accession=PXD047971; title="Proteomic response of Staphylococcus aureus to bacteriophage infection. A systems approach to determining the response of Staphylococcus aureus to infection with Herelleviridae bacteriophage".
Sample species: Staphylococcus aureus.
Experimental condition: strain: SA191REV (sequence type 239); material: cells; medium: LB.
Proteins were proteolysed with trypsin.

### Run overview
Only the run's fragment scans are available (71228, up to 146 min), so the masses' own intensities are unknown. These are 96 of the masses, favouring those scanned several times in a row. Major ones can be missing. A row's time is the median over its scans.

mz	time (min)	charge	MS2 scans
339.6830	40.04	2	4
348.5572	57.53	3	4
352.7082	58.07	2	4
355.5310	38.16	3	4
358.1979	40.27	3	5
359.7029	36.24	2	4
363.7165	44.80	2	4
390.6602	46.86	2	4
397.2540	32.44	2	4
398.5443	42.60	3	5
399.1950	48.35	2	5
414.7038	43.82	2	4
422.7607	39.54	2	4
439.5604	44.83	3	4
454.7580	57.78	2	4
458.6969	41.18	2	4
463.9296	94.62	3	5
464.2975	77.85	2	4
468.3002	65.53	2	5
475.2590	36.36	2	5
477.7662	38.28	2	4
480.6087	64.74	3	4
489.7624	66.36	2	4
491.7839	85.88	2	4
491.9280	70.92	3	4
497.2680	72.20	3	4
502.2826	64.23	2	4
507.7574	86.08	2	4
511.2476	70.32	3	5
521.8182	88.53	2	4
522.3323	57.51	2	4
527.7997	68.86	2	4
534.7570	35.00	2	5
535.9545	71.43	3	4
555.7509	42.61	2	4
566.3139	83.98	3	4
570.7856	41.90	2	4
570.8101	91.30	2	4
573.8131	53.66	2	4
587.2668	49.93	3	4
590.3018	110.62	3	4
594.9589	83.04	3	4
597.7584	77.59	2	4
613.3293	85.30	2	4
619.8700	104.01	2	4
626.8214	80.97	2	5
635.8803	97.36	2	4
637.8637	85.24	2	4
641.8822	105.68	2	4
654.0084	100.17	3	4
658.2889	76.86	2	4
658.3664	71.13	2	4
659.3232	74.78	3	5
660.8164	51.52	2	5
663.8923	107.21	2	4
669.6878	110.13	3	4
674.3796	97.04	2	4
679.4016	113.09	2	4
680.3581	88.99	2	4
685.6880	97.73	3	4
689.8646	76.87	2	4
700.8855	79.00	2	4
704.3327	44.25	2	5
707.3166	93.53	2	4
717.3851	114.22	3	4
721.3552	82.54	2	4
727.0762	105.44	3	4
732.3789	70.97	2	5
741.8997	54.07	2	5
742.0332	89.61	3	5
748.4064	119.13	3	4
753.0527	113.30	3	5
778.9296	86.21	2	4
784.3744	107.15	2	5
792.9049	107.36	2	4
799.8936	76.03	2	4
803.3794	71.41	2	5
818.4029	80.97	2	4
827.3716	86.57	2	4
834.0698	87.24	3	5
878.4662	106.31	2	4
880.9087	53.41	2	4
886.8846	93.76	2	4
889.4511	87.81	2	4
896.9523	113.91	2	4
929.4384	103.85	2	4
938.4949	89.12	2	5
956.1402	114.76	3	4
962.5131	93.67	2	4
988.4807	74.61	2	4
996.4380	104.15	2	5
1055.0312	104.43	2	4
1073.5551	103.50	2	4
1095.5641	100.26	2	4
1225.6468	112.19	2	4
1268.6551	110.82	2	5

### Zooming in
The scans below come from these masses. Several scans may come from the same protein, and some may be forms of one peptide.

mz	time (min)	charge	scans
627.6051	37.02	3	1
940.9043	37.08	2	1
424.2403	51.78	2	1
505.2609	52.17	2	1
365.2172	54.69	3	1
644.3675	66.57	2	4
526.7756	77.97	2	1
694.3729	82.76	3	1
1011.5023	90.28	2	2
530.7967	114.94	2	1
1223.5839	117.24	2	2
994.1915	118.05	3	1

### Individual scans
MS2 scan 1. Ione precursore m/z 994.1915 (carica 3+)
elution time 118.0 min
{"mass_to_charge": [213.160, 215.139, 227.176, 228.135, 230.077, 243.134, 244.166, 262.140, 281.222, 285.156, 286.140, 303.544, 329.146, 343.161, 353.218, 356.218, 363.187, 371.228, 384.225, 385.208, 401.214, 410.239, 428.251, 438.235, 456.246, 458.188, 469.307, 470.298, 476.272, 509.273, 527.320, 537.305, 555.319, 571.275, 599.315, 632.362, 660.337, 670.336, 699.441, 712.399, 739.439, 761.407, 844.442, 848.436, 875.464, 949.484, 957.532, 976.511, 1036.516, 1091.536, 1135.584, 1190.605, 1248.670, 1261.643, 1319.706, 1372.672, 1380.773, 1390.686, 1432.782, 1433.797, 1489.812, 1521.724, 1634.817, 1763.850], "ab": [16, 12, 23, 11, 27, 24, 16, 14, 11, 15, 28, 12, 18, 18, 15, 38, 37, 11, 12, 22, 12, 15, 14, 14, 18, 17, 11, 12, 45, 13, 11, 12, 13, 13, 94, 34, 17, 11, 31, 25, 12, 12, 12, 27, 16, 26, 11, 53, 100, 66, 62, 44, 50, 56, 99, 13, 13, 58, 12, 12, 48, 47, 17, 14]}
Assigned peaks: 699.44 (y7), 1380.77 (y14), 230.08 (b2), 329.15 (b3), 458.19 (b4), 571.28 (b5), 670.34 (b6)
Putative IDs:
- DNVELVVMQTTAGEIGVMSGHIPTVAALK (confidence 90%)
Probably co-isolated: VLNGLGIALVSTSEGVITDK/2 at m/z 993.56, with 213.16 (b2), 262.14 (y2), 363.19 (y3), 384.23 (b4), 476.27 (y4), 632.36 (y6), 761.41 (y7), 848.44 (y8), 949.48 (y9), 1036.52 (y10), 1135.58 (y11), 1248.67 (y12), 1319.71 (y13), 1432.78 (y14), 1489.81 (y15)

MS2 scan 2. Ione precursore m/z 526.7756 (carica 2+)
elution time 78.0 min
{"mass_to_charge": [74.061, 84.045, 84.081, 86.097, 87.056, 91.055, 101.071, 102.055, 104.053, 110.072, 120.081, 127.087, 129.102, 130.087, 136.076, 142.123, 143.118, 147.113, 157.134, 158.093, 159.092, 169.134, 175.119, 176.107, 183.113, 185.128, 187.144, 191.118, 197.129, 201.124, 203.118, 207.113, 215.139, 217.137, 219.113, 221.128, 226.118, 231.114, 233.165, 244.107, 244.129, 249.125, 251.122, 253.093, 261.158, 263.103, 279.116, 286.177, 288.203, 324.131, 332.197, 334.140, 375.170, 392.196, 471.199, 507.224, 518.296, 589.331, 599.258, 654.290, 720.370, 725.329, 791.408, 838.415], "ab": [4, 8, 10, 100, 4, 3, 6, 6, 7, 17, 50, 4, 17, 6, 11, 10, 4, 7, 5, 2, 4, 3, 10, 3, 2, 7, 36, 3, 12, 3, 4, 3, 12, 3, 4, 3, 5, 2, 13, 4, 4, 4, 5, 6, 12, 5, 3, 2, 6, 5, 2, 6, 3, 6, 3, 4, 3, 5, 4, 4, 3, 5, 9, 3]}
Assigned peaks: 147.11 (y1), 261.16 (y2), 392.20 (y3), 507.22 (y4), 654.29 (y5), 725.33 (y6), 838.42 (y7), 215.14 (b2), 129.10 (y1-H2O), 130.09 (y1-NH3), 244.13 (y2-NH3), 375.17 (y3-NH3), 197.13 (b2-H2O), 187.14 (a2), 157.13 (internal-LA-CO), 185.13 (internal-LA), 191.12 (internal-AF-CO), 219.11 (internal-AF), 263.10 (internal-FD), 286.18 (internal-TLA), 332.20 (internal-LAF), 334.14 (internal-AFD), 74.06 (T immonium), 84.08 (K-NH3 immonium), 86.10 (L/I immonium), 87.06 (N immonium), 104.05 (M immonium), 120.08 (F immonium)
Putative IDs:
- ITLAFDMNK (confidence 99%)

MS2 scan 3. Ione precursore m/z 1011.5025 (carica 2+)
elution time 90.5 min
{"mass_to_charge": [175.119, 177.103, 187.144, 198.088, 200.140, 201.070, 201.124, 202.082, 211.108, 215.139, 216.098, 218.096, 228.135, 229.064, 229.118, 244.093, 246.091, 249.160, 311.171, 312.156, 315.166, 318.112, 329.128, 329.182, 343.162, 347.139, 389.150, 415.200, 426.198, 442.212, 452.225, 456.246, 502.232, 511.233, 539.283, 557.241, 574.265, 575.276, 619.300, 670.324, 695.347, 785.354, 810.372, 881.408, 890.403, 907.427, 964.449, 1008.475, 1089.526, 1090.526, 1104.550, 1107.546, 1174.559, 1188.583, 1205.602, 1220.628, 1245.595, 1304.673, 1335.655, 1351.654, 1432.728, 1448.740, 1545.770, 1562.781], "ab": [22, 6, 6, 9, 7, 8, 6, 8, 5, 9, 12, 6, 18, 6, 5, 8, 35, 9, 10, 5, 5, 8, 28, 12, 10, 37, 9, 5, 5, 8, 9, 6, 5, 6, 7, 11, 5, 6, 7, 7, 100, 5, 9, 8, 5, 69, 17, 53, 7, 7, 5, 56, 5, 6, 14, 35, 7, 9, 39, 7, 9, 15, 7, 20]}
Assigned peaks: 175.12 (y1), 452.23 (y3), 695.35 (y6), 810.37 (y7), 907.43 (y8), 1008.48 (y9), 1107.55 (y10), 1220.63 (y11), 1335.66 (y12), 1448.74 (y13), 1562.78 (y14), 246.09 (b2), 347.14 (b3), 574.27 (b5), 890.40 (y8-NH3), 1089.53 (y10-H2O), 1090.53 (y10-NH3), 229.06 (b2-NH3), 329.13 (b3-H2O), 442.21 (b4-H2O), 557.24 (b5-NH3), 670.32 (b6-NH3), 785.35 (b7-NH3), 218.10 (a2), 187.14 (internal-TL-CO), 198.09 (internal-NT-H2O), 200.14 (internal-LN-CO), 201.12 (internal-VT), 215.14 (internal-TL), 216.10 (internal-NT), 228.14 (internal-LN), 229.12 (internal-LD), 311.17 (internal-NTL-H2O), 329.18 (internal-NTL), 343.16 (internal-NLD), 456.25 (internal-LNLD)
Putative IDs:
- MNTLNLDIVTPN[Deamidated]GSVYNR (confidence 99%)

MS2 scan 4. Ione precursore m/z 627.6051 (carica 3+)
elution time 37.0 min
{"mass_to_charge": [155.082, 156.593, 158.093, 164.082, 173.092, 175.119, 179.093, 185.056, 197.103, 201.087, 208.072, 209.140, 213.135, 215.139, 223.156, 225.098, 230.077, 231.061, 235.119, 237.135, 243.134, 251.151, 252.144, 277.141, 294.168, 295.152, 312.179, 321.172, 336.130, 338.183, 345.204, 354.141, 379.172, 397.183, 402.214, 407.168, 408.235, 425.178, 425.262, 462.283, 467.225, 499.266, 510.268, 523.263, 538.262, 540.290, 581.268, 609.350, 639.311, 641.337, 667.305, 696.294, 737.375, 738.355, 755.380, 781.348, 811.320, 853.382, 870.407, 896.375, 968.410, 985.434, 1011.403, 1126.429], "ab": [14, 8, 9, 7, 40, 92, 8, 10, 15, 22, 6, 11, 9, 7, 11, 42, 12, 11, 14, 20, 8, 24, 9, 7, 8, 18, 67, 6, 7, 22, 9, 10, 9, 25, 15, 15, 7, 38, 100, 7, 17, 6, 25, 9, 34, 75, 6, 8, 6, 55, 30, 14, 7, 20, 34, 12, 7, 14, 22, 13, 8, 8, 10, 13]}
Assigned peaks: 175.12 (y1), 312.18 (y2), 156.59 (y2++), 425.26 (y3), 213.14 (y3++), 540.29 (y4), 641.34 (y5), 321.17 (y5++), 755.38 (y6), 870.41 (y7), 985.43 (y8), 201.09 (b2), 425.18 (b4), 538.26 (b5), 667.31 (b6), 781.35 (b7), 896.38 (b8), 1011.40 (b9), 1126.43 (b10), 158.09 (y1-NH3), 294.17 (y2-H2O), 295.15 (y2-NH3), 408.24 (y3-NH3), 523.26 (y4-NH3), 737.38 (y6-H2O), 738.36 (y6-NH3), 853.38 (y7-NH3), 968.41 (y8-NH3), 407.17 (b4-H2O), 173.09 (a2), 397.18 (a4), 510.27 (a5), 639.31 (a6), 197.10 (internal-SH-CO), 215.14 (internal-LE-CO), 223.16 (internal-HL-CO), 225.10 (internal-SH), 230.08 (internal-ND), 231.06 (internal-DD), 243.13 (internal-LE), 251.15 (internal-HL), 336.13 (internal-ESH-H2O), 338.18 (internal-SHL), 354.14 (internal-ESH), 467.23 (internal-ESHL)
Putative IDs:
- AESHLENDDDNTDIHR (confidence 99%)

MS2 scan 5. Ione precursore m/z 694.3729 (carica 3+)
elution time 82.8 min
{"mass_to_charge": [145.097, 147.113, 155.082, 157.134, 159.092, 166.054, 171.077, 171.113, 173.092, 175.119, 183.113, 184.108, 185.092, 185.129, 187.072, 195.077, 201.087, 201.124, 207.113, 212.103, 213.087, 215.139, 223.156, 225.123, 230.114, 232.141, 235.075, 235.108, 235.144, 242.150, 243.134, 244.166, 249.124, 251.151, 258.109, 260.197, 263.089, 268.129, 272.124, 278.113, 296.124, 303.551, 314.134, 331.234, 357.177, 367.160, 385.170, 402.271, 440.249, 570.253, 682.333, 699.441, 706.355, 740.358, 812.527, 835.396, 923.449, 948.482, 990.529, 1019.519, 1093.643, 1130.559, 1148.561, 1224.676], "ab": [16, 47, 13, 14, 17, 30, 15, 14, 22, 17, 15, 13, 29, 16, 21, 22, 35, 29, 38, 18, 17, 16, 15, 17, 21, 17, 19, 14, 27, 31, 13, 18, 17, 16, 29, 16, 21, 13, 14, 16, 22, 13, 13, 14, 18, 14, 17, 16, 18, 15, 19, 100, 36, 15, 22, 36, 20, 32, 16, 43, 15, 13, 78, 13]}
Assigned peaks: 147.11 (y1), 260.20 (y2), 331.23 (y3), 402.27 (y4), 699.44 (y7), 812.53 (y8), 1093.64 (y11), 1224.68 (y12), 230.11 (b2), 212.10 (b2-H2O), 213.09 (b2-NH3), 314.13 (b3-NH3), 385.17 (b4-NH3), 570.25 (b6-H2O), 242.15 (internal-VAA), 258.11 (internal-AGE), 357.18 (internal-GEIG), 440.25 (internal-PTVAA)
Putative IDs:
- QTTAGEIGVMSGHIPTVAALK (confidence 99%)

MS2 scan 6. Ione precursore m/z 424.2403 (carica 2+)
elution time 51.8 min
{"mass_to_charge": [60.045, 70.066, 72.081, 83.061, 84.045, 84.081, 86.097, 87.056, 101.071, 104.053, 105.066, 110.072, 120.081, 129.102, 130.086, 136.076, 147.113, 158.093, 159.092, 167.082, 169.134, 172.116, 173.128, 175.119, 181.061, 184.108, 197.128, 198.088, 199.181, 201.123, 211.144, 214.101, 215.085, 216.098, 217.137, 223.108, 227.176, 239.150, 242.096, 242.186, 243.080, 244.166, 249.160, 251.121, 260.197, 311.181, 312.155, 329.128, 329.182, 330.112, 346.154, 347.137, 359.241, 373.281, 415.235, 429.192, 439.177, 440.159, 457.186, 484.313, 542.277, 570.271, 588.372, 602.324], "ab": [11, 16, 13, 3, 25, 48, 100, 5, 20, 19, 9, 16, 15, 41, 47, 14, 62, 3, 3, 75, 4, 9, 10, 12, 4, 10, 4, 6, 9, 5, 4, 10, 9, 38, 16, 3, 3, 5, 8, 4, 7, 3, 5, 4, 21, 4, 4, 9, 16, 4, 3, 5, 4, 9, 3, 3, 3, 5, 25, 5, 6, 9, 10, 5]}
Assigned peaks: 147.11 (y1), 260.20 (y2), 373.28 (y3), 588.37 (y5), 347.14 (b3), 129.10 (y1-H2O), 130.09 (y1-NH3), 242.19 (y2-H2O), 484.31 (y4-NH3), 242.10 (b2-H2O), 243.08 (b2-NH3), 329.13 (b3-H2O), 330.11 (b3-NH3), 457.19 (b4-H2O), 570.27 (b5-H2O), 101.07 (a1), 415.24 (p-H2O++), 198.09 (internal-SQ-H2O), 199.18 (internal-LL-CO), 216.10 (internal-SQ), 227.18 (internal-LL), 329.18 (internal-SQL), 60.05 (S immonium), 84.05 (Q-NH3 immonium), 84.08 (K-NH3 immonium), 86.10 (L/I immonium), 104.05 (M immonium)
Putative IDs:
- QMSQLLK (confidence 99%)

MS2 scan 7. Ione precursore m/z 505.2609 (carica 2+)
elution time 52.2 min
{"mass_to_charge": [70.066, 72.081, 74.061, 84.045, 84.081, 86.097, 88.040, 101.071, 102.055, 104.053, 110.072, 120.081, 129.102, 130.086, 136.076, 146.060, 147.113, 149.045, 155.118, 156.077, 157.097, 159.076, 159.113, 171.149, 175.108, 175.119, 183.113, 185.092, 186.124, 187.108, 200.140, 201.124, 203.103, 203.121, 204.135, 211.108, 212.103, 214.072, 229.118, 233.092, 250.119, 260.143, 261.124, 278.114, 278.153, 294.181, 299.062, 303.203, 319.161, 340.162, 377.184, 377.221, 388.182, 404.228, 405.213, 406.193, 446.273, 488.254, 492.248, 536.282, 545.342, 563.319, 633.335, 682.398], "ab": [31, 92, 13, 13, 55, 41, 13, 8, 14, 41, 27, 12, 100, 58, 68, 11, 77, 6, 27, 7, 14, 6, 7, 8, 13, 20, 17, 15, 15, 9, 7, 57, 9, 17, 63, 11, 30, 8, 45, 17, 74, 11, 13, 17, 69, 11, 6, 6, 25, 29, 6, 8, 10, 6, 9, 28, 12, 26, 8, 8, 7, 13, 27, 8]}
Assigned peaks: 147.11 (y1), 294.18 (y2), 536.28 (y4), 633.34 (y5), 278.11 (b2), 377.18 (b3), 129.10 (y1-H2O), 130.09 (y1-NH3), 404.23 (y3-H2O), 405.21 (y3-NH3), 250.12 (a2), 340.16 (internal-PNQ), 70.07 (P immonium), 72.08 (V immonium), 84.05 (Q-NH3 immonium), 84.08 (K-NH3 immonium), 101.07 (Q immonium), 120.08 (F immonium), 136.08 (Y immonium)
Putative IDs:
- NYVPNQFK (confidence 98%)

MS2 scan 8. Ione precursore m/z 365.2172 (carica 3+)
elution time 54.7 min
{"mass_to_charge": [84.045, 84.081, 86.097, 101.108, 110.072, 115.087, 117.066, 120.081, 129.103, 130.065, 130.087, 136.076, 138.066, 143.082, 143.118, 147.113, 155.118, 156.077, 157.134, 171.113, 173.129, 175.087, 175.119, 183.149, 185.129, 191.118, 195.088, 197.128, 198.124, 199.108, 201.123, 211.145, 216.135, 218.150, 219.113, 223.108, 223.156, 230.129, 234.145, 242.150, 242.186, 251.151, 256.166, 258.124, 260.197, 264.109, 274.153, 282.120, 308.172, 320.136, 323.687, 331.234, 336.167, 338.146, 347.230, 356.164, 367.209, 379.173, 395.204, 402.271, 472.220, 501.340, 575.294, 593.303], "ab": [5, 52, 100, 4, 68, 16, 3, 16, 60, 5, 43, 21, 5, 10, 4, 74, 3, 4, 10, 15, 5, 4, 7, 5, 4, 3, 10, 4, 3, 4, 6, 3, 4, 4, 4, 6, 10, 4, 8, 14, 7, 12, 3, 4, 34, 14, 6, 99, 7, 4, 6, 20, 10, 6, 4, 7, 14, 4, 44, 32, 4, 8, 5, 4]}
Relative to scan 5, this peptide measures about 987.47 Da lighter. Shared peaks include scan 5's y1, y2, y3 and y4.
Assigned peaks: 147.11 (y1), 260.20 (y2), 331.23 (y3), 402.27 (y4), 501.34 (y5), 282.12 (b3), 395.20 (b4), 593.30 (b6), 129.10 (y1-H2O), 130.09 (y1-NH3), 242.19 (y2-H2O), 264.11 (b3-H2O), 575.29 (b6-H2O), 117.07 (a2), 367.21 (a4), 115.09 (internal-AA-CO), 143.08 (internal-AA), 143.12 (internal-VA-CO), 157.13 (internal-AL-CO), 171.11 (internal-VA), 173.13 (internal-TV-CO), 183.15 (internal-IP-CO), 185.13 (internal-AL), 195.09 (internal-GH), 199.11 (internal-PT), 201.12 (internal-TV), 211.15 (internal-IP), 223.16 (internal-HI-CO), 242.15 (internal-VAA), 251.15 (internal-HI), 256.17 (internal-AAL), 308.17 (internal-GHI), 84.08 (K-NH3 immonium), 86.10 (L/I immonium), 101.11 (K immonium), 110.07 (H immonium)
Putative IDs:
- SGHIPTVAALK (confidence 99%)

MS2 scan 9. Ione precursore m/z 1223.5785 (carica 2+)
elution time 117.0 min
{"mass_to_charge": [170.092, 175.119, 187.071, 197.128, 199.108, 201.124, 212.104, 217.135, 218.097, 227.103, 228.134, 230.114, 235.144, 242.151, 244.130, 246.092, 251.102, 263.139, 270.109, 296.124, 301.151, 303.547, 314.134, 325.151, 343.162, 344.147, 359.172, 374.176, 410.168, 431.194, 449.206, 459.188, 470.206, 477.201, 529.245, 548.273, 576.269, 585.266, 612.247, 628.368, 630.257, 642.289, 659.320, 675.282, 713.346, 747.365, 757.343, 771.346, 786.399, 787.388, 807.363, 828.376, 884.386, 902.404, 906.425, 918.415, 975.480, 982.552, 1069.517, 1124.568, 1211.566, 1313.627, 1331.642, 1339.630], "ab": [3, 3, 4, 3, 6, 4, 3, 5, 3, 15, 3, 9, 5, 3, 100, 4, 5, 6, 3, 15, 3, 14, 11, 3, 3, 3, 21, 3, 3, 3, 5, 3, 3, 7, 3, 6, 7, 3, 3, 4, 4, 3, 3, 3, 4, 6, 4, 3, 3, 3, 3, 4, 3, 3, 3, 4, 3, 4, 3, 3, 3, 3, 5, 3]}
Assigned peaks: 175.12 (y1), 906.43 (b8), 1331.64 (b11), 197.13 (b2-H2O), 1313.63 (b11-H2O)
Putative IDs:
- ITLAFDMNKC[Carbamidomethyl]HFFDEKTGNR at M+2 (confidence 50%)

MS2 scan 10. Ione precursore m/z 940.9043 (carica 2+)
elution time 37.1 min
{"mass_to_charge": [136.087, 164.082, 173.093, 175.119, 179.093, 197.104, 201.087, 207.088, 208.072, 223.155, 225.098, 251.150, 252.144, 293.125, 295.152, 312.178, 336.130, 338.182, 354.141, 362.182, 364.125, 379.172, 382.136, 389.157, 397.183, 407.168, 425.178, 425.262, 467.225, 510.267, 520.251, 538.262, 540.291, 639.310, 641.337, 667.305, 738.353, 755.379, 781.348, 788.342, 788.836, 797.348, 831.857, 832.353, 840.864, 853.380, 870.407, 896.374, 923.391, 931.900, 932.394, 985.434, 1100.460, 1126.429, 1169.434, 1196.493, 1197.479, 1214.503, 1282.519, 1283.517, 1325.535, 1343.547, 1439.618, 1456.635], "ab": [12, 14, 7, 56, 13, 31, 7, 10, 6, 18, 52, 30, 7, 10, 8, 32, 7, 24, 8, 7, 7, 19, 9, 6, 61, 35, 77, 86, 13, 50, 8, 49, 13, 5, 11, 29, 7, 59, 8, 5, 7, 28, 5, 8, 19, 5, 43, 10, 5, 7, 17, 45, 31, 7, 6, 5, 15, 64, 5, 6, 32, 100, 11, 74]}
Same neutral mass as scan 4, in a different charge state and at about the same time. Shared peaks include that scan's y1, y2, y3, y4, y5, y6, y7 and y8.
Assigned peaks: 175.12 (y1), 312.18 (y2), 425.26 (y3), 540.29 (y4), 641.34 (y5), 755.38 (y6), 870.41 (y7), 985.43 (y8), 1100.46 (y9), 1214.50 (y10), 1343.55 (y11), 1456.64 (y12), 797.35 (y13++), 840.86 (y14++), 201.09 (b2), 425.18 (b4), 538.26 (b5), 667.31 (b6), 781.35 (b7), 896.37 (b8), 1126.43 (b10), 295.15 (y2-NH3), 738.35 (y6-NH3), 853.38 (y7-NH3), 1196.49 (y10-H2O), 1197.48 (y10-NH3), 1325.54 (y11-H2O), 788.34 (y13-H2O++), 788.84 (y13-NH3++), 831.86 (y14-H2O++), 832.35 (y14-NH3++), 407.17 (b4-H2O), 520.25 (b5-H2O), 173.09 (a2), 397.18 (a4), 510.27 (a5), 639.31 (a6), 931.90 (p-H2O++), 932.39 (p-NH3++), 197.10 (internal-SH-CO), 207.09 (internal-SH-H2O), 223.16 (internal-HL-CO), 225.10 (internal-SH), 251.15 (internal-HL), 336.13 (internal-ESH-H2O), 338.18 (internal-SHL), 354.14 (internal-ESH), 467.23 (internal-ESHL)
Putative IDs:
- AESHLENDDDNTDIHR (confidence 99%)

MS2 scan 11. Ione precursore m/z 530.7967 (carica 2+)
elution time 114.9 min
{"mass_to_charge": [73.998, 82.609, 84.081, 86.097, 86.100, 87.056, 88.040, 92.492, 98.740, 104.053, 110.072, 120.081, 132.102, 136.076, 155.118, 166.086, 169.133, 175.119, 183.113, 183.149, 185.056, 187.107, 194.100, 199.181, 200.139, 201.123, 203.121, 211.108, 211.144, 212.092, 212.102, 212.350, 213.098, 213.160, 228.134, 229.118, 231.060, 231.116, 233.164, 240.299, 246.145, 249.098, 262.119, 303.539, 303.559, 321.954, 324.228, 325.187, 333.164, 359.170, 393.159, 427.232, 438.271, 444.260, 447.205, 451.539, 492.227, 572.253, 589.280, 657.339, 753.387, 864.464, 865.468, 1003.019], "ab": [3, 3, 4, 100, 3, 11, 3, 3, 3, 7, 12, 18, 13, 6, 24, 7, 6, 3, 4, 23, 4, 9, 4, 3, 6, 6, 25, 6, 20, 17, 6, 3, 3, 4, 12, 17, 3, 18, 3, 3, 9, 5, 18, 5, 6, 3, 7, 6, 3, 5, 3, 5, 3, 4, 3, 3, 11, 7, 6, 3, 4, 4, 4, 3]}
Assigned peaks: 132.10 (y1), 246.15 (y2), 231.12 (b2), 492.23 (b4), 589.28 (b5), 228.13 (y2-H2O), 229.12 (y2-NH3), 572.25 (b5-NH3), 203.12 (a2), 183.15 (internal-PI-CO), 211.14 (internal-PI), 212.10 (internal-NP), 262.12 (internal-FN), 324.23 (internal-PII), 325.19 (internal-NPI), 359.17 (internal-FNP), 393.16 (internal-MFN), 438.27 (internal-NPII), 86.10 (L/I immonium), 87.06 (N immonium), 104.05 (M immonium), 120.08 (F immonium)
Putative IDs:
- VMFNPIINL (confidence 95%)

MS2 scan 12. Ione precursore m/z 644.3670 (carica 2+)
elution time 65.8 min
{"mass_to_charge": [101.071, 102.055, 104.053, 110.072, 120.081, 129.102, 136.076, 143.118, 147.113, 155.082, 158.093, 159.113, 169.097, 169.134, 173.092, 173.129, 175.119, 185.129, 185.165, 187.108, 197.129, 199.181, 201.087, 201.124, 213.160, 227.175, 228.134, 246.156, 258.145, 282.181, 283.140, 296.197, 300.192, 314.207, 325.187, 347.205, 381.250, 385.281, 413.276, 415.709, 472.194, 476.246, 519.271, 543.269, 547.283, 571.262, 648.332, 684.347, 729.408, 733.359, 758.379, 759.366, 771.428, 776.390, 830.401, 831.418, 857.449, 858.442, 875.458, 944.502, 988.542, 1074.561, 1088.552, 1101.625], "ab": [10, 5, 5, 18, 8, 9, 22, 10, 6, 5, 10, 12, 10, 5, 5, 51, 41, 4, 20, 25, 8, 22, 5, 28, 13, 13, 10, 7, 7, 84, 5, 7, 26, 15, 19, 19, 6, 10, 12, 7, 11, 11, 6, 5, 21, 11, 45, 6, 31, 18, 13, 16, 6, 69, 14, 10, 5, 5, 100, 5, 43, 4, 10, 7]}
Assigned peaks: 175.12 (y1), 246.16 (y2), 347.21 (y3), 476.25 (y4), 547.28 (y5), 648.33 (y6), 776.39 (y7), 875.46 (y8), 988.54 (y9), 1101.63 (y10), 187.11 (b2), 300.19 (b3), 413.28 (b4), 158.09 (y1-NH3), 758.38 (y7-H2O), 759.37 (y7-NH3), 857.45 (y8-H2O), 169.10 (b2-H2O), 282.18 (b3-H2O), 159.11 (a2), 385.28 (a4), 155.08 (internal-TA-H2O), 173.09 (internal-TA), 185.17 (internal-IV-CO), 199.18 (internal-II-CO), 201.09 (internal-AE), 213.16 (internal-IV), 227.18 (internal-II), 228.13 (internal-VQ), 296.20 (internal-SII-H2O), 314.21 (internal-SII), 101.07 (Q immonium), 102.06 (E immonium)
Putative IDs:
- VSIIVQTAETAR (confidence 99%)
Probably co-isolated: SLGSNTPINMVR/2 at m/z 644.84, with 201.12 (b2), 258.15 (b3), 519.27 (y4), 729.41 (y6), 944.50 (y8), 1088.55 (y10)

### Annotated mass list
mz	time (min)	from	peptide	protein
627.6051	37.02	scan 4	AESHLENDDDNTDIHR	atpC
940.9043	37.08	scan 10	AESHLENDDDNTDIHR	atpC
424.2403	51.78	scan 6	QMSQLLK	Uncharacterized membrane protein in llm 5'region (Q7DLB7)
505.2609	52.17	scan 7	NYVPNQFK	Uncharacterized membrane protein in llm 5'region (Q7DLB7)
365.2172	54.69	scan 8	SGHIPTVAALK	atpC
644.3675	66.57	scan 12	VSIIVQTAETAR	atpC
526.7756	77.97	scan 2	ITLAFDMNK	msmX
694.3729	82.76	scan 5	QTTAGEIGVMSGHIPTVAALK	atpC
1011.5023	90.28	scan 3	MNTLNLDIVTPN[Deamidated]GSVYNR	atpC
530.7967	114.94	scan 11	VMFNPIINL	Uncharacterized membrane protein in llm 5'region (Q7DLB7)
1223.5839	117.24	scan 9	ITLAFDMNKC[Carbamidomethyl]HFFDEKTGNR at M+2 (uncertain)	msmX, if the peptide is right
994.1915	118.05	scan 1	DNVELVVMQTTAGEIGVMSGHIPTVAALK	atpC

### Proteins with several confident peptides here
- Scans 1, 3, 4, 5, 8, 10 and 12: 6 peptides of ATP synthase epsilon chain (atpC, P63664). These scans cover residues 1-47, 76-87 and 101-116 of its 134 residues.
- Scans 6, 7 and 11: 3 peptides of Uncharacterized membrane protein in llm 5'region (Q7DLB7). These scans cover residues 248-262 and 348-356 of its 356 residues.